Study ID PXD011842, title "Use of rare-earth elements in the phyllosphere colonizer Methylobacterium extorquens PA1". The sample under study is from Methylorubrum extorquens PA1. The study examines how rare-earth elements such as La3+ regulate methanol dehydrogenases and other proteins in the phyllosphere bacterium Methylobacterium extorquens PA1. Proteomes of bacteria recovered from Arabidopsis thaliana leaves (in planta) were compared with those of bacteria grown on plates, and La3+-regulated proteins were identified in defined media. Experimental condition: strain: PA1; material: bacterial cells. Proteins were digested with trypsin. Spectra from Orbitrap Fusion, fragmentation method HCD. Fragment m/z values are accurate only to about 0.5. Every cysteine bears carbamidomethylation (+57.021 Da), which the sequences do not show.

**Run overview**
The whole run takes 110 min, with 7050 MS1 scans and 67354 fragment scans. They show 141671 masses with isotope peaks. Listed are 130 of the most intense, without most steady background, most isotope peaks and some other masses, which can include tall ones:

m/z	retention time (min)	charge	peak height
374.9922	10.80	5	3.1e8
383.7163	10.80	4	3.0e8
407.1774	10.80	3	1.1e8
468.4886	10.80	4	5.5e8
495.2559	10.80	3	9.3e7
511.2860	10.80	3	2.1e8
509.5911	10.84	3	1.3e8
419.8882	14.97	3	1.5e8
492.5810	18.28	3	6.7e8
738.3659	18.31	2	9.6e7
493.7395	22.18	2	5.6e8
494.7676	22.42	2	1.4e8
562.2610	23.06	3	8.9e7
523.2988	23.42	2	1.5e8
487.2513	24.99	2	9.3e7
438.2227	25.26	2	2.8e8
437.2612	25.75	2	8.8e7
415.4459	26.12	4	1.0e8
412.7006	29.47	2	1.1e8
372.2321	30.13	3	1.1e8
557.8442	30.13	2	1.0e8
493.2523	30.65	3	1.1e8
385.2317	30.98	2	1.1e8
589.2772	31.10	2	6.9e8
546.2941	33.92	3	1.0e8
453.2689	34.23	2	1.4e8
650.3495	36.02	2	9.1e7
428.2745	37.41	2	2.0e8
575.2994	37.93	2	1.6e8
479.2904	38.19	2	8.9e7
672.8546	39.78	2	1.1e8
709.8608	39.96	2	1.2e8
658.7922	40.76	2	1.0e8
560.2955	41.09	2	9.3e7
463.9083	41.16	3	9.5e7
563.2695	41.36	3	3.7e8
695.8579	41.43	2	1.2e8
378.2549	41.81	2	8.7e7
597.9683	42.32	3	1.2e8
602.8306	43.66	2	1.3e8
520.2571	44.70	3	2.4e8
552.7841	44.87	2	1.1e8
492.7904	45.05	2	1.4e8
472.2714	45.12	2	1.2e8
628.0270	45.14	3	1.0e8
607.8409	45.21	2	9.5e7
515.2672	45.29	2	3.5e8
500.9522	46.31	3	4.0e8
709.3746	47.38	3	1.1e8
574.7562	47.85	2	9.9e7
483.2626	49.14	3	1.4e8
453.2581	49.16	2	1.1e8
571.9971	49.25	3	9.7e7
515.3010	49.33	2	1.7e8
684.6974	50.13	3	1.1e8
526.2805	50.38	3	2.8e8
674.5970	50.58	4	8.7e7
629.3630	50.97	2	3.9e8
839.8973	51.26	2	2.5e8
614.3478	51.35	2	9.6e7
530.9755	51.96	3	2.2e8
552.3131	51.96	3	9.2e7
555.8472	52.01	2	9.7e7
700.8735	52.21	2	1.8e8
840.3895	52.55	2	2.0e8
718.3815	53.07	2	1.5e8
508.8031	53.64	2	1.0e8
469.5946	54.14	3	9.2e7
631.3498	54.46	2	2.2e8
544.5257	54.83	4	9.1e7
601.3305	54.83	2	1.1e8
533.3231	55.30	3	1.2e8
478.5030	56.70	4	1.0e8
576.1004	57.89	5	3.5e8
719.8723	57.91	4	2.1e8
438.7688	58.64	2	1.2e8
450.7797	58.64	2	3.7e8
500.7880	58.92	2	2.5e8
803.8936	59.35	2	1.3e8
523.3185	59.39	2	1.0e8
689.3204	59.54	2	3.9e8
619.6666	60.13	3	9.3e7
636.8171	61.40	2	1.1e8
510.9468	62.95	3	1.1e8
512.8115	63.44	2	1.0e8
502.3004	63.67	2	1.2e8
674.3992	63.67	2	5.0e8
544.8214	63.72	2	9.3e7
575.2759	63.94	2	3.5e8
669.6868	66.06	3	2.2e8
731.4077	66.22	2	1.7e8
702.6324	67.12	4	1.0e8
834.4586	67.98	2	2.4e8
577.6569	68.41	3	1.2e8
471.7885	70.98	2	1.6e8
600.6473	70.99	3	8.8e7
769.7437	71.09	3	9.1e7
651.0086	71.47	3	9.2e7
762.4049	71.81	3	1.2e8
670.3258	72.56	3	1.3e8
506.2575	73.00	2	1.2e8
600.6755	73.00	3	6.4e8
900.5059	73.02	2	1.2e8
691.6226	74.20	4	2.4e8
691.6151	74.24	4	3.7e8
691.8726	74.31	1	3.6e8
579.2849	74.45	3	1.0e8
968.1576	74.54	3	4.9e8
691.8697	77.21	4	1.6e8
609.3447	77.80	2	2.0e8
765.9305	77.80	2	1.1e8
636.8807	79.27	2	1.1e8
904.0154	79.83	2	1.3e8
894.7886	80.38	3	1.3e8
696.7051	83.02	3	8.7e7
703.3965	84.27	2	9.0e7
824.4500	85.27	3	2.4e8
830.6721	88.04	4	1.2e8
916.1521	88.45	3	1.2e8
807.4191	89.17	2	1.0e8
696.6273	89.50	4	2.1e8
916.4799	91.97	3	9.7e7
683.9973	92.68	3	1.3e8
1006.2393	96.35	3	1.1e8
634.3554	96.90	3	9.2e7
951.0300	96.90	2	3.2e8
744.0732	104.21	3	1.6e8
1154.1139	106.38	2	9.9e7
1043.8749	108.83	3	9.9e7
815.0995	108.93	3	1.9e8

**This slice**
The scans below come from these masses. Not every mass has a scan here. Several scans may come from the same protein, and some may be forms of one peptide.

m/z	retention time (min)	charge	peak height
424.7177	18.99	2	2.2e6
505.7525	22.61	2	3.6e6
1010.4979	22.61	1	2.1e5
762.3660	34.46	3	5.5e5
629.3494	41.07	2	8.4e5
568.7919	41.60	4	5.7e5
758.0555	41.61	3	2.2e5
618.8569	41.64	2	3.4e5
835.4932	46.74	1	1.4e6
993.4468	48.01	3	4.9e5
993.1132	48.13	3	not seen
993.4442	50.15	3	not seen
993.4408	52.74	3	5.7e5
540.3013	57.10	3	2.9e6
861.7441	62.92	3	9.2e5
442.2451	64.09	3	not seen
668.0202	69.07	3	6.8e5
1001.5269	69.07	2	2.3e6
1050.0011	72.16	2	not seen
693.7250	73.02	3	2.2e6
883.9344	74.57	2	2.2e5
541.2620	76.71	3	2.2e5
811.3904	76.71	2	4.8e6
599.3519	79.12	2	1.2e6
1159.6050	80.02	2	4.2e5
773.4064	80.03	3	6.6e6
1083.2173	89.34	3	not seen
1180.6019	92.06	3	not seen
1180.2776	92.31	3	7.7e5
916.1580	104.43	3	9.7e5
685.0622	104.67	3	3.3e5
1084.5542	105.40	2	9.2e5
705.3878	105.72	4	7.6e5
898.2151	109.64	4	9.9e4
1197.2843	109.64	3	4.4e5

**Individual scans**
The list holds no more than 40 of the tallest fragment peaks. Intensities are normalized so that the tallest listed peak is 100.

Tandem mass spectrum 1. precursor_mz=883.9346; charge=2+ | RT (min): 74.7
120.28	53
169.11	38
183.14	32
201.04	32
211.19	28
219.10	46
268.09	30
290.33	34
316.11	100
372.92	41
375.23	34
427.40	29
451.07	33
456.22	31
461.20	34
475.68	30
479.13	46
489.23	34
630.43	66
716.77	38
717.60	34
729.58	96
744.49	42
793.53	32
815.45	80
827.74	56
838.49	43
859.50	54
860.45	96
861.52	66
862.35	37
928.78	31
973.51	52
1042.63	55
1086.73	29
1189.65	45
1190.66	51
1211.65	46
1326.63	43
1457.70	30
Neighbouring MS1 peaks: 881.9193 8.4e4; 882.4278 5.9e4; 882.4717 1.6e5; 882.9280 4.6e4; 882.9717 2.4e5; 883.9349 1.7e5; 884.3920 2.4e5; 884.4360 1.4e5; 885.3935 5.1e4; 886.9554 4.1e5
Call: AEDYVFNLANPDGTIK (near certain)
Peak assignments:
120.28	53	imm F
169.11	38	n/a
183.14	32	b2-H2O+
201.04	32	b2+
211.19	28	n/a
219.10	46	n/a
268.09	30	n/a
290.33	34	n/a
316.11	100	b3+
372.92	41	n/a
375.23	34	n/a
427.40	29	n/a
451.07	33	n/a
456.22	31	n/a
461.20	34	b4-H2O+
475.68	30	n/a
479.13	46	b4+
489.23	34	n/a
630.43	66	y6+
716.77	38	n/a
717.60	34	n/a
729.58	96	n/a
744.49	42	y7+
793.53	32	n/a
815.45	80	y8+
827.74	56	n/a
838.49	43	n/a
859.50	54	n/a
860.45	96	n/a
861.52	66	n/a
862.35	37	n/a
928.78	31	n/a
973.51	52	n/a
1042.63	55	y10+
1086.73	29	n/a
1189.65	45	y11+
1190.66	51	n/a
1211.65	46	n/a
1326.63	43	n/a
1457.70	30	n/a

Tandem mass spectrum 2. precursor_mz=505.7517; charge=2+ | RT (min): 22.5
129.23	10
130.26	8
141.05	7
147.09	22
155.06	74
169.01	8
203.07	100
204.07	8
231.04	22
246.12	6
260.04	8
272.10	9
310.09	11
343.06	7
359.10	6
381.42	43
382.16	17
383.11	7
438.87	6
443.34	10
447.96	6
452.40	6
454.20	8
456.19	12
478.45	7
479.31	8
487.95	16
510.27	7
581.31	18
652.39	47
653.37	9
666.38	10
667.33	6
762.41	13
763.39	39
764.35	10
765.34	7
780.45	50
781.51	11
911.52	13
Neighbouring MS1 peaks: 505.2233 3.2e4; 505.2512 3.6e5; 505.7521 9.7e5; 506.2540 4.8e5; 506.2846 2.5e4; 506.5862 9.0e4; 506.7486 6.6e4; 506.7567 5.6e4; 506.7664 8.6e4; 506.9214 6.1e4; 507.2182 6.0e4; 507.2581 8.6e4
Call: VMQAAEAYK (near certain)
Peak assignments:
129.23	10	y1-H2O+
130.26	8	n/a
141.05	7	n/a
147.09	22	y1+
155.06	74	n/a
169.01	8	n/a
203.07	100	a2+
204.07	8	n/a
231.04	22	b2+
246.12	6	n/a
260.04	8	n/a
272.10	9	n/a
310.09	11	y2+
343.06	7	n/a
359.10	6	b3+
381.42	43	y3+
382.16	17	n/a
383.11	7	n/a
438.87	6	n/a
443.34	10	n/a
447.96	6	n/a
452.40	6	n/a
454.20	8	n/a
456.19	12	y8++
478.45	7	n/a
479.31	8	n/a
487.95	16	n/a
510.27	7	y4+
581.31	18	y5+
652.39	47	y6+
653.37	9	y6+ iso1
666.38	10	n/a
667.33	6	n/a
762.41	13	y7-H2O+
763.39	39	y7-NH3+
764.35	10	y7-NH3+ iso1
765.34	7	n/a
780.45	50	y7+
781.51	11	y7+ iso1
911.52	13	y8+

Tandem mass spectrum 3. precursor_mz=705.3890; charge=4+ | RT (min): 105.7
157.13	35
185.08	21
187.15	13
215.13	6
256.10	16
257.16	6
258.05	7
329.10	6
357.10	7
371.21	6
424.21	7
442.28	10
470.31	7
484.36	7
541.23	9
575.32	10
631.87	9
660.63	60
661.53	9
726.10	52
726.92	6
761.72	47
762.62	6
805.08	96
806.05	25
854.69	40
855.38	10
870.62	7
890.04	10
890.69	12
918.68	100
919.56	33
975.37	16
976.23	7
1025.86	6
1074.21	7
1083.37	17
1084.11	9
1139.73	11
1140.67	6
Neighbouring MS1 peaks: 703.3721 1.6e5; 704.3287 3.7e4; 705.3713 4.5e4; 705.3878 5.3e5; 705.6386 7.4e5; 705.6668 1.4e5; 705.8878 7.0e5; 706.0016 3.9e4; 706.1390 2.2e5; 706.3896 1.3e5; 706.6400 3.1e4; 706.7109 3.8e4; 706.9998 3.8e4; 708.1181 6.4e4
Call: ALAADVLDTLGAVSAMGLTAIHIGRPER (near certain)
Peak assignments:
157.13	35	a2+
185.08	21	b2+
187.15	13	n/a
215.13	6	n/a
256.10	16	b3+
257.16	6	n/a
258.05	7	n/a
329.10	6	n/a
357.10	7	n/a
371.21	6	n/a
424.21	7	b5-H2O+
442.28	10	b5+
470.31	7	n/a
484.36	7	n/a
541.23	9	b6+
575.32	10	y10++
631.87	9	y11++
660.63	60	y12++
661.53	9	n/a
726.10	52	y13++
726.92	6	n/a
761.72	47	y14++
762.62	6	n/a
805.08	96	y15++
806.05	25	n/a
854.69	40	y16++
855.38	10	y25+++
870.62	7	b9+
890.04	10	y17++
890.69	12	n/a
918.68	100	y18++
919.56	33	n/a
975.37	16	y19++
976.23	7	n/a
1025.86	6	y20++
1074.21	7	y21-H2O++
1083.37	17	y21++
1084.11	9	n/a
1139.73	11	y22++
1140.67	6	n/a

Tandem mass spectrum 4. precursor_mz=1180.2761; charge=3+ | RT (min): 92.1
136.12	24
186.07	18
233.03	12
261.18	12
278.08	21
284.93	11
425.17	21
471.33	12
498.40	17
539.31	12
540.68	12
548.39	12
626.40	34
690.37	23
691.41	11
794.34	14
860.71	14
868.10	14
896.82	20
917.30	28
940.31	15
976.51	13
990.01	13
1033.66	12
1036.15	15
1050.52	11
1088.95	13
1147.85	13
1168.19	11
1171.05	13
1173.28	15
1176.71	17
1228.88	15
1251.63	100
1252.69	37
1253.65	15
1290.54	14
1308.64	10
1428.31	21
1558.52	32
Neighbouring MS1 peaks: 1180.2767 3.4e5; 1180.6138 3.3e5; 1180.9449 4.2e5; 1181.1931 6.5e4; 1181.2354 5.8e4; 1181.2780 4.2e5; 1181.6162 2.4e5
Call: YNFPYPIGSVQKPNVGIVNSIPIGYMAAGNTTR (toss-up)
Peak assignments:
136.12	24	imm Y
186.07	18	n/a
233.03	12	n/a
261.18	12	b2-NH3+
278.08	21	b2+
284.93	11	n/a
425.17	21	b3+
471.33	12	n/a
498.40	17	n/a
539.31	12	n/a
540.68	12	n/a
548.39	12	y5+
626.40	34	y12++
690.37	23	y7+
691.41	11	y7+ iso1
794.34	14	n/a
860.71	14	n/a
868.10	14	n/a
896.82	20	n/a
917.30	28	n/a
940.31	15	n/a
976.51	13	n/a
990.01	13	n/a
1033.66	12	n/a
1036.15	15	n/a
1050.52	11	n/a
1088.95	13	n/a
1147.85	13	n/a
1168.19	11	n/a
1171.05	13	n/a
1173.28	15	n/a
1176.71	17	n/a
1228.88	15	n/a
1251.63	100	y12+
1252.69	37	y12+ iso1
1253.65	15	n/a
1290.54	14	n/a
1308.64	10	n/a
1428.31	21	n/a
1558.52	32	n/a

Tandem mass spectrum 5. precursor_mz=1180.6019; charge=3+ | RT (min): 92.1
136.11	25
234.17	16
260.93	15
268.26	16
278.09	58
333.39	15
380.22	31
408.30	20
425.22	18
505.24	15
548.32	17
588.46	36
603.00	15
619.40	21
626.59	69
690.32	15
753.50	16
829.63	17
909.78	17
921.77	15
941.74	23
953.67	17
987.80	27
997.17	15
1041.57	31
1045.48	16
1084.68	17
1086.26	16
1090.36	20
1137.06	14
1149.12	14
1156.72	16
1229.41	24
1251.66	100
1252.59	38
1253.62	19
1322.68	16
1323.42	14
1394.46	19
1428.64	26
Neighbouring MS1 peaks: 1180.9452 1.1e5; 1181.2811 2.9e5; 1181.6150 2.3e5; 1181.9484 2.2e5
Call: YNFPYPIGSVQ[+0.9840]KPNVGIVNSIPIGYMAAGNTTR (long shot); alternatively YNFPYPIGSVQKPN[+0.9840]VGIVNSIPIGYMAAGNTTR (long shot); alternatively YNFPYPIGSVQKPNVGIVN[+0.9840]SIPIGYMAAGNTTR (long shot); alternatively YNFPYPIGSVQKPNVGIVNSIPIGYMAAGNTTR with an M+1 precursor (long shot)
Peak assignments (first sequence):
136.11	25	imm Y
234.17	16	n/a
260.93	15	n/a
268.26	16	n/a
278.09	58	b2+
333.39	15	n/a
380.22	31	n/a
408.30	20	n/a
425.22	18	b3+
505.24	15	b4-NH3+
548.32	17	y5+
588.46	36	n/a
603.00	15	n/a
619.40	21	y6+
626.59	69	y12++
690.32	15	y7+
753.50	16	n/a
829.63	17	n/a
909.78	17	n/a
921.77	15	n/a
941.74	23	n/a
953.67	17	n/a
987.80	27	n/a
997.17	15	n/a
1041.57	31	y10+
1045.48	16	b19++
1084.68	17	n/a
1086.26	16	n/a
1090.36	20	n/a
1137.06	14	y22++
1149.12	14	n/a
1156.72	16	n/a
1229.41	24	n/a
1251.66	100	y12+
1252.59	38	y12+ iso1
1253.62	19	n/a
1322.68	16	n/a
1323.42	14	y26++
1394.46	19	n/a
1428.64	26	y28++

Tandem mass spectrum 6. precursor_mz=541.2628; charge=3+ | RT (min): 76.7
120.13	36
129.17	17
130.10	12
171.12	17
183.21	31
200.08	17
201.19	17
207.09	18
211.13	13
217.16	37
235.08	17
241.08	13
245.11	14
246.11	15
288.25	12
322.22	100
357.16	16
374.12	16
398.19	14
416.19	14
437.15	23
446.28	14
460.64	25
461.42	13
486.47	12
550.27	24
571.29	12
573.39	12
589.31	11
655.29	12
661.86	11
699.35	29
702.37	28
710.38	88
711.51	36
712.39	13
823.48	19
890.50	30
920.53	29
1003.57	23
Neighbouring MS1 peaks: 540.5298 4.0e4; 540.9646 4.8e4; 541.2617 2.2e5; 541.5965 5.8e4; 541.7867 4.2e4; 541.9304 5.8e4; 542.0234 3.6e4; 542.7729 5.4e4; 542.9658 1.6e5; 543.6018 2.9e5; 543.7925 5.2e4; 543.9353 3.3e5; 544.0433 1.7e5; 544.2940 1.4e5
Call: MLEAQEPLCLDFR (near certain)
Peak assignments:
120.13	36	imm F
129.17	17	n/a
130.10	12	n/a
171.12	17	n/a
183.21	31	n/a
200.08	17	n/a
201.19	17	n/a
207.09	18	n/a
211.13	13	n/a
217.16	37	a2+
235.08	17	n/a
241.08	13	n/a
245.11	14	b2+
246.11	15	n/a
288.25	12	n/a
322.22	100	y2+
357.16	16	n/a
374.12	16	b3+
398.19	14	n/a
416.19	14	n/a
437.15	23	y3+
446.28	14	n/a
460.64	25	y7++
461.42	13	n/a
486.47	12	n/a
550.27	24	y4+
571.29	12	n/a
573.39	12	b5+
589.31	11	y9++
655.29	12	n/a
661.86	11	n/a
699.35	29	n/a
702.37	28	b6+
710.38	88	y5+
711.51	36	y5+ iso1
712.39	13	n/a
823.48	19	y6+
890.50	30	n/a
920.53	29	y7+
1003.57	23	n/a

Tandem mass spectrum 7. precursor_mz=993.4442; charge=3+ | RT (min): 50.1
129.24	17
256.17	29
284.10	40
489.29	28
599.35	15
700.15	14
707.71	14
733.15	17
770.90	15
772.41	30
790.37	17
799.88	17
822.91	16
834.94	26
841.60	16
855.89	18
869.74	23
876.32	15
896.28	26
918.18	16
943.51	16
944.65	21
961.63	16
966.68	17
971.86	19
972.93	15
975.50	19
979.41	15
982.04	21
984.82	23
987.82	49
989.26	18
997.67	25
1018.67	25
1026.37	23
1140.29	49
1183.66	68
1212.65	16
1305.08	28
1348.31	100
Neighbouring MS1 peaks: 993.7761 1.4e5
Call: PWSNQSGGGGGPWGRPGGGGGGN[+0.9840]GGGPWGGGGGGK (toss-up)
Peak assignments:
129.24	17	y1-H2O+
256.17	29	a2+
284.10	40	b2+
489.29	28	y7+
599.35	15	n/a
700.15	14	b6+
707.71	14	n/a
733.15	17	n/a
770.90	15	n/a
772.41	30	y9+
790.37	17	n/a
799.88	17	n/a
822.91	16	n/a
834.94	26	n/a
841.60	16	n/a
855.89	18	y22++
869.74	23	n/a
876.32	15	n/a
896.28	26	n/a
918.18	16	n/a
943.51	16	y12+
944.65	21	n/a
961.63	16	n/a
966.68	17	n/a
971.86	19	n/a
972.93	15	n/a
975.50	19	n/a
979.41	15	n/a
982.04	21	n/a
984.82	23	n/a
987.82	49	precursor-H2O+++
989.26	18	n/a
997.67	25	y24++
1018.67	25	b23++
1026.37	23	y25++
1140.29	49	y29++
1183.66	68	y30++
1212.65	16	y16-NH3+
1305.08	28	n/a
1348.31	100	y33++

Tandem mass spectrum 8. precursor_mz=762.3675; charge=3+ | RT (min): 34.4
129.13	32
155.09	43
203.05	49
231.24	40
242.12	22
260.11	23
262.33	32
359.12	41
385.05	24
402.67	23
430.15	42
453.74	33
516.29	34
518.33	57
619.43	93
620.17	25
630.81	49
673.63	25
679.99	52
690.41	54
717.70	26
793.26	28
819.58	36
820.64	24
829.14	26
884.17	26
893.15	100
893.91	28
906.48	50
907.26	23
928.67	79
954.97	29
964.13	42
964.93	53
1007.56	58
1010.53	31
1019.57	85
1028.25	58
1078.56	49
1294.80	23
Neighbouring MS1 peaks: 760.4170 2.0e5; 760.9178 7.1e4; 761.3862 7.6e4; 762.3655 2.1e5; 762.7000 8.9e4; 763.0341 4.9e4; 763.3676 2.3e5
Call: VMQAAEAYKSQATSEATGQASR (near certain)
Peak assignments:
129.13	32	n/a
155.09	43	n/a
203.05	49	a2+
231.24	40	b2+
242.12	22	n/a
260.11	23	y5++
262.33	32	y2+
359.12	41	b3+
385.05	24	n/a
402.67	23	n/a
430.15	42	b4+
453.74	33	y9++
516.29	34	n/a
518.33	57	y5+
619.43	93	y6+
620.17	25	n/a
630.81	49	n/a
673.63	25	n/a
679.99	52	n/a
690.41	54	y7+
717.70	26	n/a
793.26	28	y15++
819.58	36	y8+
820.64	24	y8+ iso1
829.14	26	n/a
884.17	26	y17-H2O++ or b17++
893.15	100	y17++
893.91	28	n/a
906.48	50	y9+
907.26	23	n/a
928.67	79	y18++
954.97	29	y19-H2O++
964.13	42	y19++
964.93	53	n/a
1007.56	58	y10+
1010.53	31	n/a
1019.57	85	n/a
1028.25	58	y20++
1078.56	49	y11+
1294.80	23	n/a

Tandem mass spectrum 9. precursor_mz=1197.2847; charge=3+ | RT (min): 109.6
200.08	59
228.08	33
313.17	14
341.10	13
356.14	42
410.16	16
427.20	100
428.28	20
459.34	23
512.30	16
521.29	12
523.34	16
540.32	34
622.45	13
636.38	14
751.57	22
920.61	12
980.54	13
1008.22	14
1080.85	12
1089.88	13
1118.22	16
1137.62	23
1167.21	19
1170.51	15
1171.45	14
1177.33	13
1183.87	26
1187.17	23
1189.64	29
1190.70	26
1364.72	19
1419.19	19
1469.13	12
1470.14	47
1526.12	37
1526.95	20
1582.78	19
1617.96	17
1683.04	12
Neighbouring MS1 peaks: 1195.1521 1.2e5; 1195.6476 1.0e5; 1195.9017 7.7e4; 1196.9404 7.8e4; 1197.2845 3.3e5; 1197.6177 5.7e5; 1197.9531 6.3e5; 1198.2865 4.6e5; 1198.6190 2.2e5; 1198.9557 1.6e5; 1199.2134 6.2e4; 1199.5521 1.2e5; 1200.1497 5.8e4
Call: NIQAILTNEQSSISQEVKEIVQSALDEYGAGVR (very likely)
Peak assignments:
200.08	59	a2+
228.08	33	b2+
313.17	14	y3-H2O+
341.10	13	n/a
356.14	42	b3+
410.16	16	b4-NH3+
427.20	100	b4+
428.28	20	b4+ iso1
459.34	23	y5+
512.30	16	a5+
521.29	12	n/a
523.34	16	b5-NH3+
540.32	34	b5+
622.45	13	y6+
636.38	14	b6-NH3+
751.57	22	y7+
920.61	12	n/a
980.54	13	b9-NH3+
1008.22	14	n/a
1080.85	12	y20-H2O++
1089.88	13	y20++
1118.22	16	n/a
1137.62	23	y11+
1167.21	19	n/a
1170.51	15	n/a
1171.45	14	n/a
1177.33	13	n/a
1183.87	26	n/a
1187.17	23	n/a
1189.64	29	y22++
1190.70	26	n/a
1364.72	19	y13+
1419.19	19	y26++
1469.13	12	y27++
1470.14	47	n/a
1526.12	37	y28++
1526.95	20	n/a
1582.78	19	y29++
1617.96	17	y30++
1683.04	12	n/a

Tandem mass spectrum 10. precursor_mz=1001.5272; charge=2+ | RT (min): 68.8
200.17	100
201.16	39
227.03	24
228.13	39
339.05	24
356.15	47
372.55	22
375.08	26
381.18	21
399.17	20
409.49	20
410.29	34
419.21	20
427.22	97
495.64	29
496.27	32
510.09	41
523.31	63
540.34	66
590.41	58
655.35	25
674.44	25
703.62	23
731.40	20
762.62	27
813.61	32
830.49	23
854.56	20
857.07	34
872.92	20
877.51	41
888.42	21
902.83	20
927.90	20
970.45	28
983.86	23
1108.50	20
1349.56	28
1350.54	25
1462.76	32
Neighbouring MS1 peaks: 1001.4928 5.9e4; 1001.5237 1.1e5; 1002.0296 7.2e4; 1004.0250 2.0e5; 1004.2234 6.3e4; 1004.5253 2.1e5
Relative to scan 9, this peptide measures about 1587.79 Da lighter. The peaks in common include scan 9's b2+, b3+, b4+ and b5+.
Call: NIQAILTNEQSSISQEVK (near certain)
Peak assignments:
200.17	100	a2+
201.16	39	n/a
227.03	24	n/a
228.13	39	b2+
339.05	24	b3-NH3+
356.15	47	b3+
372.55	22	n/a
375.08	26	y3+
381.18	21	n/a
399.17	20	a4+
409.49	20	n/a
410.29	34	b4-NH3+
419.21	20	n/a
427.22	97	b4+
495.64	29	n/a
496.27	32	n/a
510.09	41	n/a
523.31	63	b5-NH3+
540.34	66	b5+
590.41	58	y5+
655.35	25	n/a
674.44	25	n/a
703.62	23	n/a
731.40	20	n/a
762.62	27	n/a
813.61	32	n/a
830.49	23	n/a
854.56	20	n/a
857.07	34	n/a
872.92	20	n/a
877.51	41	y8+
888.42	21	y16++
902.83	20	n/a
927.90	20	n/a
970.45	28	n/a
983.86	23	n/a
1108.50	20	b10-NH3+
1349.56	28	y12+
1350.54	25	y12+ iso1
1462.76	32	y13+

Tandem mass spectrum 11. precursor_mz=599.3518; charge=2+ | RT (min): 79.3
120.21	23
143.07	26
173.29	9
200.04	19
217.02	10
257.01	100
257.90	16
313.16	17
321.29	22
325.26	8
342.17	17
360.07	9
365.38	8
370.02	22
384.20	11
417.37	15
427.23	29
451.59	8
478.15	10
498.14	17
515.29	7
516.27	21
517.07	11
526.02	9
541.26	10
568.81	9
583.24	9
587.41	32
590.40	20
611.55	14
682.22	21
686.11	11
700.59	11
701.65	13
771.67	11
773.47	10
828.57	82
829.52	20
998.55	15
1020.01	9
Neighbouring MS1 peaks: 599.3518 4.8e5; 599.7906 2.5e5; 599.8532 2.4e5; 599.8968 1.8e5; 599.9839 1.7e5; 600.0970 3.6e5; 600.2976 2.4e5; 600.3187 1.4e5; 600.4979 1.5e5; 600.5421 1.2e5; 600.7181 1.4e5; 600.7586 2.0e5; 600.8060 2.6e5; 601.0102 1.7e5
Call: [+43.0058]-GVGIGALAVGNVK (very likely)
Peak assignments:
120.21	23	n/a
143.07	26	n/a
173.29	9	n/a
200.04	19	b2+
217.02	10	n/a
257.01	100	b3+
257.90	16	n/a
313.16	17	n/a
321.29	22	n/a
325.26	8	n/a
342.17	17	a4+ or y3-H2O+
360.07	9	y3+
365.38	8	n/a
370.02	22	b4+
384.20	11	n/a
417.37	15	y4+
427.23	29	b5+
451.59	8	n/a
478.15	10	n/a
498.14	17	b6+
515.29	7	n/a
516.27	21	y5+
517.07	11	n/a
526.02	9	n/a
541.26	10	n/a
568.81	9	n/a
583.24	9	n/a
587.41	32	y6+
590.40	20	precursor-H2O++
611.55	14	n/a
682.22	21	b8+
686.11	11	n/a
700.59	11	y7+
701.65	13	n/a
771.67	11	y8+
773.47	10	n/a
828.57	82	y9+
829.52	20	y9+ iso1
998.55	15	y11+
1020.01	9	n/a

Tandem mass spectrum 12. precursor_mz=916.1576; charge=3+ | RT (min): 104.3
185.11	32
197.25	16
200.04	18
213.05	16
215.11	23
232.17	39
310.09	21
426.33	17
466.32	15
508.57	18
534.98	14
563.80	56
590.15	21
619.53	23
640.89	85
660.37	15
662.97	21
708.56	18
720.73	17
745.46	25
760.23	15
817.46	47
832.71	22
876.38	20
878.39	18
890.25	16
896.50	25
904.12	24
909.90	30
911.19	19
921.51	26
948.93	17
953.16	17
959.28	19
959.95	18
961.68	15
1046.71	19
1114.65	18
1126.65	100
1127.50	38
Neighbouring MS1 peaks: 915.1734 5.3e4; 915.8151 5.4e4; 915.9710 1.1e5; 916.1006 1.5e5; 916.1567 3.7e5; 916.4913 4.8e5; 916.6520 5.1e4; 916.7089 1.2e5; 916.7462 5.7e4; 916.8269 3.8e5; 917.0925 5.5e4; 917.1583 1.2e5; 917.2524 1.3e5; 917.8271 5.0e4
Call: VIIDQNGGVAGANAAGVLPVLPLMEN[+0.9840]GR (very likely)
Peak assignments:
185.11	32	a2+
197.25	16	n/a
200.04	18	n/a
213.05	16	b2+
215.11	23	y2-NH3+
232.17	39	y2+
310.09	21	n/a
426.33	17	n/a
466.32	15	n/a
508.57	18	n/a
534.98	14	n/a
563.80	56	y10++
590.15	21	n/a
619.53	23	n/a
640.89	85	b14++
660.37	15	n/a
662.97	21	n/a
708.56	18	n/a
720.73	17	n/a
745.46	25	b17-H2O++
760.23	15	n/a
817.46	47	y7+
832.71	22	n/a
876.38	20	n/a
878.39	18	b9-H2O+
890.25	16	n/a
896.50	25	b9+
904.12	24	n/a
909.90	30	n/a
911.19	19	n/a
921.51	26	n/a
948.93	17	n/a
953.16	17	n/a
959.28	19	n/a
959.95	18	n/a
961.68	15	n/a
1046.71	19	n/a
1114.65	18	n/a
1126.65	100	y10+
1127.50	38	y10+ iso1

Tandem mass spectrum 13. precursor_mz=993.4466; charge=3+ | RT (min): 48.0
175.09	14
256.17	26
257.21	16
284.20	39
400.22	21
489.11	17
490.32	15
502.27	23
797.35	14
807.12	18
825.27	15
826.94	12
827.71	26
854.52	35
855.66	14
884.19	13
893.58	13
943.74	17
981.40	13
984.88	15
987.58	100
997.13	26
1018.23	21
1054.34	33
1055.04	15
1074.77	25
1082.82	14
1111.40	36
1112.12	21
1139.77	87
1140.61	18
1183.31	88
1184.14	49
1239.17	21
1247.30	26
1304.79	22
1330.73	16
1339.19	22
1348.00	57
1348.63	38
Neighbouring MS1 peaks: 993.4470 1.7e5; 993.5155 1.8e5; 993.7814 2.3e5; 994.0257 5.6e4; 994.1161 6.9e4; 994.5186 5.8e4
Call: PWSNQSGGGGGPWGRPGGGGGGNGGGPWGGGGGGK with an M+1 precursor (toss-up); alternatively PWSNQSGGGGGPWGRPGGGGGGN[+0.9840]GGGPWGGGGGGK (long shot)
The extra dalton could be deamidation or an isotope peak.
Peak assignments (first sequence):
175.09	14	n/a
256.17	26	a2+
257.21	16	n/a
284.20	39	b2+
400.22	21	n/a
489.11	17	y7+
490.32	15	n/a
502.27	23	n/a
797.35	14	b8-NH3+
807.12	18	n/a
825.27	15	n/a
826.94	12	y21++
827.71	26	n/a
854.52	35	n/a
855.66	14	n/a
884.19	13	n/a
893.58	13	n/a
943.74	17	n/a
981.40	13	n/a
984.88	15	n/a
987.58	100	n/a
997.13	26	y24++
1018.23	21	b23++
1054.34	33	y26++
1055.04	15	n/a
1074.77	25	n/a
1082.82	14	y27++
1111.40	36	y28++
1112.12	21	n/a
1139.77	87	y29++
1140.61	18	n/a
1183.31	88	y30++
1184.14	49	n/a
1239.17	21	n/a
1247.30	26	y31++
1304.79	22	n/a
1330.73	16	b31++
1339.19	22	n/a
1348.00	57	y33++
1348.63	38	n/a

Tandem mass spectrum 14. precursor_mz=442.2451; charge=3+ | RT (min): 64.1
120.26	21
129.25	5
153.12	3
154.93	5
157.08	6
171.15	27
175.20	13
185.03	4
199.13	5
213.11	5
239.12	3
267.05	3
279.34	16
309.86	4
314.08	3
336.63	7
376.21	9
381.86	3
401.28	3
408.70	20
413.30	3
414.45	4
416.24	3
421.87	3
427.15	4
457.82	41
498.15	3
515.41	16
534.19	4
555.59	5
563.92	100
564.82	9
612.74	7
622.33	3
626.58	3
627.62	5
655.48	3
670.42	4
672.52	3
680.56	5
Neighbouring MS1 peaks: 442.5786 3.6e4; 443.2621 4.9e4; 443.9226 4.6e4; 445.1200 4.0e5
Call: TPPDLEDLLRR (near certain)
Peak assignments:
120.26	21	n/a
129.25	5	n/a
153.12	3	n/a
154.93	5	n/a
157.08	6	n/a
171.15	27	a2+
175.20	13	y1+
185.03	4	n/a
199.13	5	b2+
213.11	5	n/a
239.12	3	n/a
267.05	3	n/a
279.34	16	y4++
309.86	4	n/a
314.08	3	n/a
336.63	7	n/a
376.21	9	n/a
381.86	3	n/a
401.28	3	y6++
408.70	20	y10+++
413.30	3	n/a
414.45	4	n/a
416.24	3	n/a
421.87	3	n/a
427.15	4	n/a
457.82	41	y7++
498.15	3	n/a
515.41	16	y8++
534.19	4	n/a
555.59	5	n/a
563.92	100	y9++
564.82	9	n/a
612.74	7	n/a
622.33	3	n/a
626.58	3	n/a
627.62	5	n/a
655.48	3	n/a
670.42	4	n/a
672.52	3	y5+
680.56	5	n/a

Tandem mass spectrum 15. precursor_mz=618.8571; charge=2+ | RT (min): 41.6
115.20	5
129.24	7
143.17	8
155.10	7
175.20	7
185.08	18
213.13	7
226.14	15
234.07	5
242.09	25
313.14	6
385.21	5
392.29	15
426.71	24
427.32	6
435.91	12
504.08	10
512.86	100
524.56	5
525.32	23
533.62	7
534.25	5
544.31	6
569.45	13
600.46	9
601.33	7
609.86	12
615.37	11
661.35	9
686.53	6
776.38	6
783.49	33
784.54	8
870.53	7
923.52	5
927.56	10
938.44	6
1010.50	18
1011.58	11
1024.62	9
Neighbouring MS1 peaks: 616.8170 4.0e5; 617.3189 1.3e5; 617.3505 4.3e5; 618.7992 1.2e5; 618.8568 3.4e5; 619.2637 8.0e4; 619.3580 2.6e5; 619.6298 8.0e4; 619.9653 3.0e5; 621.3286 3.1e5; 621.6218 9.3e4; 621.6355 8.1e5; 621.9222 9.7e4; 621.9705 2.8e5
Call: VLPGSPAAQAGLR (near certain)
Peak assignments:
115.20	5	n/a
129.24	7	n/a
143.17	8	n/a
155.10	7	n/a
175.20	7	y1+
185.08	18	a2+
213.13	7	b2+
226.14	15	n/a
234.07	5	n/a
242.09	25	n/a
313.14	6	n/a
385.21	5	n/a
392.29	15	y8++
426.71	24	n/a
427.32	6	n/a
435.91	12	y9++
504.08	10	n/a
512.86	100	y11++
524.56	5	n/a
525.32	23	n/a
533.62	7	n/a
534.25	5	n/a
544.31	6	y5+
569.45	13	y12++
600.46	9	n/a
601.33	7	n/a
609.86	12	precursor-H2O++
615.37	11	y6+
661.35	9	n/a
686.53	6	y7+
776.38	6	n/a
783.49	33	y8+
784.54	8	y8+ iso1
870.53	7	y9+
923.52	5	n/a
927.56	10	y10+
938.44	6	n/a
1010.50	18	n/a
1011.58	11	n/a
1024.62	9	y11+

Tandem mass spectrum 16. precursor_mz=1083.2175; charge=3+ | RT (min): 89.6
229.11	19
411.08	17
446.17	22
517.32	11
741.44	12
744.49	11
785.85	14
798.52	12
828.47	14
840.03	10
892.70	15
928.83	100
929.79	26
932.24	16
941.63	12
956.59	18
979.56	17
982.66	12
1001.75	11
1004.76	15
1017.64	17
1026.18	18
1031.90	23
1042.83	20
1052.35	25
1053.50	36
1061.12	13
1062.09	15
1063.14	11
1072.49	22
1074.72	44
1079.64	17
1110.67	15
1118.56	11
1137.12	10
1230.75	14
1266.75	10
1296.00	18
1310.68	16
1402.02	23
Call: KAFVPPFVNHVFADPAGSFTTGAAMVAEVNR (toss-up)
Peak assignments:
229.11	19	n/a
411.08	17	n/a
446.17	22	b4+
517.32	11	y4+
741.44	12	n/a
744.49	11	n/a
785.85	14	b14++
798.52	12	n/a
828.47	14	n/a
840.03	10	y17++
892.70	15	n/a
928.83	100	y27-H2O+++
929.79	26	n/a
932.24	16	n/a
941.63	12	b18++
956.59	18	n/a
979.56	17	n/a
982.66	12	b9-H2O+
1001.75	11	n/a
1004.76	15	n/a
1017.64	17	y10+
1026.18	18	n/a
1031.90	23	n/a
1042.83	20	n/a
1052.35	25	n/a
1053.50	36	n/a
1061.12	13	n/a
1062.09	15	n/a
1063.14	11	n/a
1072.49	22	n/a
1074.72	44	n/a
1079.64	17	n/a
1110.67	15	n/a
1118.56	11	y11+
1137.12	10	n/a
1230.75	14	n/a
1266.75	10	n/a
1296.00	18	n/a
1310.68	16	n/a
1402.02	23	y27++

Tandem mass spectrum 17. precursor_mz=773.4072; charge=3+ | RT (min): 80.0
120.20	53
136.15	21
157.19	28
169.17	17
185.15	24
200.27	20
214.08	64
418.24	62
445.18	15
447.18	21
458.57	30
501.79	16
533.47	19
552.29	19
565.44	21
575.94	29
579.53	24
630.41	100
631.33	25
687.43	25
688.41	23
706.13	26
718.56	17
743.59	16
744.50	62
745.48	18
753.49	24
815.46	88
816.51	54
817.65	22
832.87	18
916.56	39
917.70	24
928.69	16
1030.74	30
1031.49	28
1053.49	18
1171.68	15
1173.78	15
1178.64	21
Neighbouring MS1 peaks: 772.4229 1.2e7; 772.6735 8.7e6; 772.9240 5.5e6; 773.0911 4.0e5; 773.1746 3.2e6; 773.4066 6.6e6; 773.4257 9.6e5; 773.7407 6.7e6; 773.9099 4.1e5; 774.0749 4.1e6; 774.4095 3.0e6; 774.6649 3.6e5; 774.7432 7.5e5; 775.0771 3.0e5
Compared with scan 1, the neutral mass is about 551.35 Da heavier. Recurring here: that scan's y6+, y7+ and y8+.
Call: VNPLKAEDYVFNLANPDGTIK (near certain)
Peak assignments:
120.20	53	imm F
136.15	21	imm Y
157.19	28	n/a
169.17	17	n/a
185.15	24	n/a
200.27	20	n/a
214.08	64	b2+
418.24	62	y4+
445.18	15	n/a
447.18	21	n/a
458.57	30	n/a
501.79	16	n/a
533.47	19	y5+
552.29	19	b5+
565.44	21	b10++
575.94	29	n/a
579.53	24	n/a
630.41	100	y6+
631.33	25	y6+ iso1
687.43	25	n/a
688.41	23	n/a
706.13	26	n/a
718.56	17	n/a
743.59	16	b13-H2O++
744.50	62	y7+
745.48	18	y7+ iso1
753.49	24	n/a
815.46	88	y8+
816.51	54	y8+ iso1
817.65	22	n/a
832.87	18	n/a
916.56	39	n/a
917.70	24	n/a
928.69	16	y9+
1030.74	30	n/a
1031.49	28	n/a
1053.49	18	y19++
1171.68	15	y11-H2O+
1173.78	15	n/a
1178.64	21	n/a

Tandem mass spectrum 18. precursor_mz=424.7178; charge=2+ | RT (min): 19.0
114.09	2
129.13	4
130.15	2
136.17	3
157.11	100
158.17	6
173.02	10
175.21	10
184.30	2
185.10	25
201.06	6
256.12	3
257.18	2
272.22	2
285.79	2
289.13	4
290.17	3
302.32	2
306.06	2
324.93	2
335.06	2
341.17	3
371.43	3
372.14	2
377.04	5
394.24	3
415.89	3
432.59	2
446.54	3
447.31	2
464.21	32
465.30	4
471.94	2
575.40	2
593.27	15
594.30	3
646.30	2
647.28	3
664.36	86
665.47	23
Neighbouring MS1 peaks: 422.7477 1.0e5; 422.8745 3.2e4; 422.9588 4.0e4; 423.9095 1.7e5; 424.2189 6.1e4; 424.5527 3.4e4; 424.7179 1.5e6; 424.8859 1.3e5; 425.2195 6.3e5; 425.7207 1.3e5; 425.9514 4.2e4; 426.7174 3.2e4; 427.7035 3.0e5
Call: AIAESAMR (near certain)
Peak assignments:
114.09	2	n/a
129.13	4	n/a
130.15	2	n/a
136.17	3	n/a
157.11	100	a2+ or y1-H2O+
158.17	6	n/a
173.02	10	n/a
175.21	10	y1+
184.30	2	n/a
185.10	25	b2+
201.06	6	n/a
256.12	3	b3+
257.18	2	n/a
272.22	2	n/a
285.79	2	n/a
289.13	4	y2-NH3+
290.17	3	n/a
302.32	2	n/a
306.06	2	n/a
324.93	2	n/a
335.06	2	n/a
341.17	3	n/a
371.43	3	n/a
372.14	2	n/a
377.04	5	y3+
394.24	3	n/a
415.89	3	precursor-H2O++
432.59	2	n/a
446.54	3	n/a
447.31	2	n/a
464.21	32	y4+
465.30	4	y4+ iso1
471.94	2	n/a
575.40	2	n/a
593.27	15	y5+
594.30	3	y5+ iso1
646.30	2	n/a
647.28	3	y6-NH3+
664.36	86	y6+
665.47	23	y6+ iso1

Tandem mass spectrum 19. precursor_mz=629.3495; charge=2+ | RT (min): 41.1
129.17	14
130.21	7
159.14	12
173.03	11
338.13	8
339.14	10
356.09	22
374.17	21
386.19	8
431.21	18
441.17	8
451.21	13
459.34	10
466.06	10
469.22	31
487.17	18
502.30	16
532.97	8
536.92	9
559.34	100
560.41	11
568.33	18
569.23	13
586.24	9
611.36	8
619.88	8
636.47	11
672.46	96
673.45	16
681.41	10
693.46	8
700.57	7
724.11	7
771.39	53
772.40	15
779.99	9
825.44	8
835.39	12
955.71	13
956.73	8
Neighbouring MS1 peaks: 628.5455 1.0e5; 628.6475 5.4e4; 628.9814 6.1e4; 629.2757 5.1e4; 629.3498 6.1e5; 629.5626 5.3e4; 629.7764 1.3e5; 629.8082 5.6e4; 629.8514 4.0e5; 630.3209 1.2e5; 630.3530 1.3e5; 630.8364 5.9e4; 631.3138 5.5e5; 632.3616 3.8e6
Call: TGGSALVLGAGGAAR (near certain)
Peak assignments:
129.17	14	n/a
130.21	7	n/a
159.14	12	b2+
173.03	11	n/a
338.13	8	n/a
339.14	10	n/a
356.09	22	b5-H2O+ or y4-H2O+
374.17	21	b5+ or y4+
386.19	8	y9++
431.21	18	y5+
441.17	8	n/a
451.21	13	n/a
459.34	10	a6+
466.06	10	n/a
469.22	31	b6-H2O+
487.17	18	b6+
502.30	16	y6+
532.97	8	n/a
536.92	9	n/a
559.34	100	y7+
560.41	11	y7+ iso1
568.33	18	b7-H2O+
569.23	13	n/a
586.24	9	b7+
611.36	8	n/a
619.88	8	n/a
636.47	11	n/a
672.46	96	y8+
673.45	16	y8+ iso1
681.41	10	b8-H2O+
693.46	8	n/a
700.57	7	n/a
724.11	7	n/a
771.39	53	y9+
772.40	15	y9+ iso1
779.99	9	n/a
825.44	8	n/a
835.39	12	n/a
955.71	13	y11+
956.73	8	y11+ iso1

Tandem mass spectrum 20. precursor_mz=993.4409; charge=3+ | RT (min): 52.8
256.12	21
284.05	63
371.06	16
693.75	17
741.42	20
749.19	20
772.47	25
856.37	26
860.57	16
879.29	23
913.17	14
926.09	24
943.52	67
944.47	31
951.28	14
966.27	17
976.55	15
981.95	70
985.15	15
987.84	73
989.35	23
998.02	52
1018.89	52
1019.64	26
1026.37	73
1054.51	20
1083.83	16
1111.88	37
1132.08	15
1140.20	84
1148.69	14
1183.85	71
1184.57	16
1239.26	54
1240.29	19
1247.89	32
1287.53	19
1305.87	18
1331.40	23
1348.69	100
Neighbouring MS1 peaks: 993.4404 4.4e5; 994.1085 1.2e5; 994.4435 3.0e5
Call: PWSNQSGGGGGPWGRPGGGGGGN[+0.9840]GGGPWGGGGGGK (likely)
Peak assignments:
256.12	21	a2+
284.05	63	b2+
371.06	16	b3+
693.75	17	n/a
741.42	20	b15++ or y28+++
749.19	20	y20++
772.47	25	y9+
856.37	26	y22++
860.57	16	n/a
879.29	23	n/a
913.17	14	n/a
926.09	24	n/a
943.52	67	y12+
944.47	31	y12+ iso1
951.28	14	n/a
966.27	17	n/a
976.55	15	n/a
981.95	70	n/a
985.15	15	n/a
987.84	73	precursor-H2O+++
989.35	23	n/a
998.02	52	n/a
1018.89	52	b23++
1019.64	26	n/a
1026.37	73	y25++
1054.51	20	y26++ or a12+
1083.83	16	n/a
1111.88	37	y28++
1132.08	15	n/a
1140.20	84	y29++
1148.69	14	n/a
1183.85	71	y30++
1184.57	16	n/a
1239.26	54	n/a
1240.29	19	n/a
1247.89	32	y31++
1287.53	19	n/a
1305.87	18	n/a
1331.40	23	b31++
1348.69	100	n/a

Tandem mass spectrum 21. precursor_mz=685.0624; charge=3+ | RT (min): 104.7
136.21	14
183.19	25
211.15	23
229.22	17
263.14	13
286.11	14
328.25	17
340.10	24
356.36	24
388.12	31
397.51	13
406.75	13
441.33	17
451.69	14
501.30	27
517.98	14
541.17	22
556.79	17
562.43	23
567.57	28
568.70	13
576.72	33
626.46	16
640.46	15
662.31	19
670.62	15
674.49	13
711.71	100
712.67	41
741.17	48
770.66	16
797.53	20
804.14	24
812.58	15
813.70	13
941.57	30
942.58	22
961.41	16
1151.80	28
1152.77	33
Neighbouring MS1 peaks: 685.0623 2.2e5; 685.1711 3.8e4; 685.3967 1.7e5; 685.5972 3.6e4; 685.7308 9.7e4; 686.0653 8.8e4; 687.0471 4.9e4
Call: AAVADIVYVPLETPLLAAAR (very likely)
Peak assignments:
136.21	14	imm Y
183.19	25	n/a
211.15	23	n/a
229.22	17	y2-NH3+
263.14	13	n/a
286.11	14	n/a
328.25	17	n/a
340.10	24	n/a
356.36	24	y7++
388.12	31	y4+
397.51	13	n/a
406.75	13	y8++
441.33	17	n/a
451.69	14	n/a
501.30	27	y5+
517.98	14	n/a
541.17	22	b6+
556.79	17	b11++
562.43	23	n/a
567.57	28	y11-H2O++
568.70	13	n/a
576.72	33	y11++
626.46	16	n/a
640.46	15	b7+
662.31	19	n/a
670.62	15	n/a
674.49	13	n/a
711.71	100	y7+ or b14-H2O++
712.67	41	n/a
741.17	48	n/a
770.66	16	n/a
797.53	20	n/a
804.14	24	n/a
812.58	15	y8+
813.70	13	n/a
941.57	30	y9+
942.58	22	y9+ iso1
961.41	16	n/a
1151.80	28	y11+
1152.77	33	n/a

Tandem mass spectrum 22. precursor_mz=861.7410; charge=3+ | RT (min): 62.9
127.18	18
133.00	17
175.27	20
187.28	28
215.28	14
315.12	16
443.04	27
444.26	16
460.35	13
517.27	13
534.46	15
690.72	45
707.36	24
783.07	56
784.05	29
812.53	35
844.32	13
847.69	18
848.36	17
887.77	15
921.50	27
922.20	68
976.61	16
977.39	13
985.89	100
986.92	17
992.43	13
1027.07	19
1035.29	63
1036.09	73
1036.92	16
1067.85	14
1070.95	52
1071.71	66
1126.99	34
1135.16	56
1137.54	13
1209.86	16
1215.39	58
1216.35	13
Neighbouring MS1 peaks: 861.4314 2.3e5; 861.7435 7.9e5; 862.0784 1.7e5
Call: GPCQAVEFEGQ[+0.9840]PYTVCTVDLRR (likely)
Peak assignments:
127.18	18	a2+
133.00	17	n/a
175.27	20	y1+
187.28	28	n/a
215.28	14	n/a
315.12	16	b3+
443.04	27	b4+
444.26	16	n/a
460.35	13	y7++
517.27	13	n/a
534.46	15	n/a
690.72	45	y11++ or y17+++
707.36	24	n/a
783.07	56	b14++ or y13++
784.05	29	n/a
812.53	35	n/a
844.32	13	n/a
847.69	18	y14++
848.36	17	n/a
887.77	15	n/a
921.50	27	y15++
922.20	68	n/a
976.61	16	n/a
977.39	13	n/a
985.89	100	y16++
986.92	17	n/a
992.43	13	n/a
1027.07	19	n/a
1035.29	63	y17++
1036.09	73	n/a
1036.92	16	n/a
1067.85	14	n/a
1070.95	52	y18++ or b19++
1071.71	66	n/a
1126.99	34	b20++
1135.16	56	y19++
1137.54	13	n/a
1209.86	16	n/a
1215.39	58	y20++
1216.35	13	n/a

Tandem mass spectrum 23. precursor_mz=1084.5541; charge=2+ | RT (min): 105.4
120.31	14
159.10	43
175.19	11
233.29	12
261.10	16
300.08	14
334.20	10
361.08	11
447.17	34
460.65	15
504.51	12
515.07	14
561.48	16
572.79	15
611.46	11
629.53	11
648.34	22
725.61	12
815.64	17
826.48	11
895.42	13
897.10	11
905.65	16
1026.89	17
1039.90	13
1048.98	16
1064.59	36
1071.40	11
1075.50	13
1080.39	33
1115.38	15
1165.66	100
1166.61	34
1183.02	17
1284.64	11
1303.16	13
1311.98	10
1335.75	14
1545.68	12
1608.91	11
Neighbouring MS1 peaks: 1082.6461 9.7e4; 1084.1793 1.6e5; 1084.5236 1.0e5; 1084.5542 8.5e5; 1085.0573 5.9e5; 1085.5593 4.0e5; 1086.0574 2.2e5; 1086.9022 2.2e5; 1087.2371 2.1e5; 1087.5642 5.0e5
Call: LFWLGTDGLPYGSLSSLADR (near certain)
Peak assignments:
120.31	14	imm F
159.10	43	imm W
175.19	11	y1+
233.29	12	a2+
261.10	16	b2+
300.08	14	n/a
334.20	10	n/a
361.08	11	y3+
447.17	34	b3+
460.65	15	n/a
504.51	12	n/a
515.07	14	n/a
561.48	16	y5+
572.79	15	n/a
611.46	11	n/a
629.53	11	n/a
648.34	22	y6+
725.61	12	n/a
815.64	17	b7-H2O+
826.48	11	n/a
895.42	13	n/a
897.10	11	n/a
905.65	16	y9+
1026.89	17	n/a
1039.90	13	n/a
1048.98	16	n/a
1064.59	36	n/a
1071.40	11	n/a
1075.50	13	precursor-H2O++
1080.39	33	n/a
1115.38	15	n/a
1165.66	100	y11+
1166.61	34	y11+ iso1
1183.02	17	n/a
1284.64	11	n/a
1303.16	13	n/a
1311.98	10	n/a
1335.75	14	y13+
1545.68	12	n/a
1608.91	11	y16+

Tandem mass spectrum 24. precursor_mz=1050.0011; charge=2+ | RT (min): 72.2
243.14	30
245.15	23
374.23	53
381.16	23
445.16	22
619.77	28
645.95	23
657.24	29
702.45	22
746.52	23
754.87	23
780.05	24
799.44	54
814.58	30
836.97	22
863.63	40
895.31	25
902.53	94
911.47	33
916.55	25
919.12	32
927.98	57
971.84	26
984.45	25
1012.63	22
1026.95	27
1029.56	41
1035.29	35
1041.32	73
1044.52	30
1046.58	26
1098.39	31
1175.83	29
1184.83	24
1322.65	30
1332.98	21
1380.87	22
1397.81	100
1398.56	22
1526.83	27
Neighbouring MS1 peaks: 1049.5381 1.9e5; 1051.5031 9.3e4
Compared with scan 6, this peptide measures about 477.22 Da heavier. The peaks in common include that scan's b2+, b3+ and b6+. Moved by the same mass: that scan's y7+ to 1397.81 (y11+ here).
Call: MLEAQEPLCLDFRDAYK (near certain)
Peak assignments:
243.14	30	n/a
245.15	23	b2+
374.23	53	b3+
381.16	23	y3+
445.16	22	b4+
619.77	28	n/a
645.95	23	n/a
657.24	29	n/a
702.45	22	b6+
746.52	23	n/a
754.87	23	n/a
780.05	24	n/a
799.44	54	y6+ or b7+
814.58	30	n/a
836.97	22	n/a
863.63	40	y14++
895.31	25	n/a
902.53	94	n/a
911.47	33	n/a
916.55	25	n/a
919.12	32	y15-H2O++
927.98	57	y15++
971.84	26	n/a
984.45	25	y16++
1012.63	22	n/a
1026.95	27	n/a
1029.56	41	n/a
1035.29	35	n/a
1041.32	73	precursor-H2O++
1044.52	30	n/a
1046.58	26	n/a
1098.39	31	n/a
1175.83	29	n/a
1184.83	24	n/a
1322.65	30	n/a
1332.98	21	n/a
1380.87	22	n/a
1397.81	100	y11+
1398.56	22	n/a
1526.83	27	y12+

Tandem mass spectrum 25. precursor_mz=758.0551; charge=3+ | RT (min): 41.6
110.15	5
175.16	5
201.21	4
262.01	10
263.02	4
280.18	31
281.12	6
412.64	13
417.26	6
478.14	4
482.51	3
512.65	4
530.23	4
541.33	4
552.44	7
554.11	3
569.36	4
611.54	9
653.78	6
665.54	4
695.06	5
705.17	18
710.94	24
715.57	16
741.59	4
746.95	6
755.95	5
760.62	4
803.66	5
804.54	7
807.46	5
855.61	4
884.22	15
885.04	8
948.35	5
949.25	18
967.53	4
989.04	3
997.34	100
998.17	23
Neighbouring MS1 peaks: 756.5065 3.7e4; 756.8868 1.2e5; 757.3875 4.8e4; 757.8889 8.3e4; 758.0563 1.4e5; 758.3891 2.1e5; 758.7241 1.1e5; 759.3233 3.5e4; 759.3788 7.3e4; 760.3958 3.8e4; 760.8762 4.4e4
Call: AAHPEGSVSMPGVVEPVERPAR (very likely)
Peak assignments:
110.15	5	imm H
175.16	5	y1+
201.21	4	n/a
262.01	10	b3-H2O+
263.02	4	n/a
280.18	31	b3+
281.12	6	n/a
412.64	13	y7++
417.26	6	n/a
478.14	4	n/a
482.51	3	n/a
512.65	4	n/a
530.23	4	n/a
541.33	4	n/a
552.44	7	b12-H2O++
554.11	3	n/a
569.36	4	n/a
611.54	9	n/a
653.78	6	n/a
665.54	4	n/a
695.06	5	n/a
705.17	18	n/a
710.94	24	y20+++
715.57	16	n/a
741.59	4	n/a
746.95	6	n/a
755.95	5	n/a
760.62	4	n/a
803.66	5	n/a
804.54	7	n/a
807.46	5	y7-NH3+
855.61	4	y16++
884.22	15	y17++
885.04	8	n/a
948.35	5	n/a
949.25	18	n/a
967.53	4	b10+
989.04	3	n/a
997.34	100	y19++
998.17	23	n/a

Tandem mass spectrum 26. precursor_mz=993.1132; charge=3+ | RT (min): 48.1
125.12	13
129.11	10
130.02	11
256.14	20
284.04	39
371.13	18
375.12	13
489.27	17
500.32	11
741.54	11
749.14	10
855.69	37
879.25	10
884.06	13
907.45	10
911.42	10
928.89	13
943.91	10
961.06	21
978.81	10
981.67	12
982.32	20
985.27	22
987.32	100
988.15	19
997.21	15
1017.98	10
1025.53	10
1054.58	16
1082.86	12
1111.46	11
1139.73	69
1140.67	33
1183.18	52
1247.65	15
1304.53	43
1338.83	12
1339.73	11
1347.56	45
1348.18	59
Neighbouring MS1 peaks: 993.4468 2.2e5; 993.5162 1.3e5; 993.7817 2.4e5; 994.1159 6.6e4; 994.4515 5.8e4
Call: PWSNQSGGGGGPWGRPGGGGGGNGGGPWGGGGGGK (very likely)
Peak assignments:
125.12	13	n/a
129.11	10	y1-H2O+
130.02	11	y1-NH3+
256.14	20	a2+
284.04	39	b2+
371.13	18	b3+
375.12	13	y5+
489.27	17	y7+
500.32	11	n/a
741.54	11	n/a
749.14	10	y20++
855.69	37	y22++
879.25	10	n/a
884.06	13	n/a
907.45	10	n/a
911.42	10	n/a
928.89	13	n/a
943.91	10	n/a
961.06	21	b22++
978.81	10	n/a
981.67	12	n/a
982.32	20	n/a
985.27	22	b11+
987.32	100	precursor-H2O+++
988.15	19	n/a
997.21	15	y24++
1017.98	10	b23++
1025.53	10	y25++
1054.58	16	n/a
1082.86	12	y27++
1111.46	11	y28++
1139.73	69	y29++
1140.67	33	n/a
1183.18	52	y30++
1247.65	15	n/a
1304.53	43	y32++
1338.83	12	n/a
1339.73	11	n/a
1347.56	45	y33++
1348.18	59	n/a

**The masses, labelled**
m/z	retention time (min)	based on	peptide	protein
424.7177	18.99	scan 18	AIAESAMR	Protein HflK (A0A1S1PE74)
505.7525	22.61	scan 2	VMQAAEAYK	Protein HflK (A0A1S1PE74)
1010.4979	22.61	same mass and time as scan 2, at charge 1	VMQAAEAYK	Protein HflK (A0A1S1PE74)
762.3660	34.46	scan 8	VMQAAEAYKSQATSEATGQASR	Protein HflK (A0A1S1PE74)
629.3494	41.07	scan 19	TGGSALVLGAGGAAR	aroE
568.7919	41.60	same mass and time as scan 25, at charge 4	AAHPEGSVSMPGVVEPVERPAR	Peptide deformylase-like (A0AAX3WCA0)
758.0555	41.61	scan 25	AAHPEGSVSMPGVVEPVERPAR	Peptide deformylase-like (A0AAX3WCA0)
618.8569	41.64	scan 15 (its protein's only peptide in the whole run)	VLPGSPAAQAGLR	Trypsin-like peptidase domain-containing protein (A0AAX3WHE2) (rests on one peptide)
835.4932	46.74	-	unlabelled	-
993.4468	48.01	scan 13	PWSNQSGGGGGPWGRPGGGGGGNGGGPWGGGGGGK with an M+1 precursor (uncertain)	Protein HflK (A0A1S1PE74), if the peptide is right
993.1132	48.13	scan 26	PWSNQSGGGGGPWGRPGGGGGGNGGGPWGGGGGGK	Protein HflK (A0A1S1PE74)
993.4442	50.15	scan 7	PWSNQSGGGGGPWGRPGGGGGGN[+0.9840]GGGPWGGGGGGK (only a guess)	Protein HflK (A0A1S1PE74), if the peptide is right
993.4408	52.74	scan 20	PWSNQSGGGGGPWGRPGGGGGGN[+0.9840]GGGPWGGGGGGK (uncertain)	Protein HflK (A0A1S1PE74), if the peptide is right
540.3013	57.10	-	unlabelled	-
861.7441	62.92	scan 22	GPCQAVEFEGQ[+0.9840]PYTVCTVDLRR (uncertain)	Phosphodiester glycosidase family protein (A0AAX3WL69), if the peptide is right
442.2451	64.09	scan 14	TPPDLEDLLRR	Protein HflK (A0A1S1PE74)
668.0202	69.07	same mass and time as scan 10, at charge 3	NIQAILTNEQSSISQEVK	Protein HflK (A0A1S1PE74)
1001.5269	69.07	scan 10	NIQAILTNEQSSISQEVK	Protein HflK (A0A1S1PE74)
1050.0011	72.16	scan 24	MLEAQEPLCLDFRDAYK	mtdB
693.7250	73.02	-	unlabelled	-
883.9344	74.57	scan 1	AEDYVFNLANPDGTIK	Protein HflK (A0A1S1PE74)
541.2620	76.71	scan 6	MLEAQEPLCLDFR	mtdB
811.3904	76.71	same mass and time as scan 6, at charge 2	MLEAQEPLCLDFR	mtdB
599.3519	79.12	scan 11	[+43.0058]-GVGIGALAVGNVK	mtdB
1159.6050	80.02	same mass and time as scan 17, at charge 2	VNPLKAEDYVFNLANPDGTIK	Protein HflK (A0A1S1PE74)
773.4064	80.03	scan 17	VNPLKAEDYVFNLANPDGTIK	Protein HflK (A0A1S1PE74)
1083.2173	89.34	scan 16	KAFVPPFVNHVFADPAGSFTTGAAMVAEVNR (uncertain)	mtdB, if the peptide is right
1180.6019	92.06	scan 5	YNFPYPIGSVQ[+0.9840]KPNVGIVNSIPIGYMAAGNTTR (only a guess)	Protein HflK (A0A1S1PE74), if the peptide is right
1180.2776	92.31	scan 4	YNFPYPIGSVQKPNVGIVNSIPIGYMAAGNTTR (uncertain)	Protein HflK (A0A1S1PE74), if the peptide is right
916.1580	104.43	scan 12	VIIDQNGGVAGANAAGVLPVLPLMEN[+0.9840]GR	Protein HflK (A0A1S1PE74)
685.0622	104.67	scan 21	AAVADIVYVPLETPLLAAAR	aroE
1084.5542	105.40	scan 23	LFWLGTDGLPYGSLSSLADR	Phosphodiester glycosidase family protein (A0AAX3WL69)
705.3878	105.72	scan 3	ALAADVLDTLGAVSAMGLTAIHIGRPER	Peptide deformylase-like (A0AAX3WCA0)
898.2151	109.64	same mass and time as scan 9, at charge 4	NIQAILTNEQSSISQEVKEIVQSALDEYGAGVR	Protein HflK (A0A1S1PE74)
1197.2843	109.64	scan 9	NIQAILTNEQSSISQEVKEIVQSALDEYGAGVR	Protein HflK (A0A1S1PE74)

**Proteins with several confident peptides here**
- Scans 1, 2, 8, 9, 10, 12, 14, 17, 18 and 26: 10 peptides of Protein HflK (BK022_00535, A0A1S1PE74, Methylorubrum extorquens). These scans cover residues 2-47, 170-198, 205-237, 291-312 and 346-373 of its 382 residues. Scans 4, 5, 7, 13 and 20 may belong here too.
- Scans 3 and 25: 2 peptides of Peptide deformylase-like (KEC54_22255, A0AAX3WCA0, Methylorubrum extorquens). These scans cover residues 35-62 and 90-111 of its 176 residues.
- Scans 6, 11 and 24: 3 peptides of NAD(P)-dependent methylene tetrahydromethanopterin dehydrogenase (mtdB, A0A2N9ATT2, Methylorubrum extorquens). These scans cover residues 251-263 and 274-290 of its 297 residues. Scan 16 may belong here too.
- Scans 19 and 21: 2 peptides of Shikimate dehydrogenase (NADP(+)) (aroE, A0AAX3WLM5, Methylorubrum extorquens). These scans cover residues 122-136 and 213-232 of its 278 residues.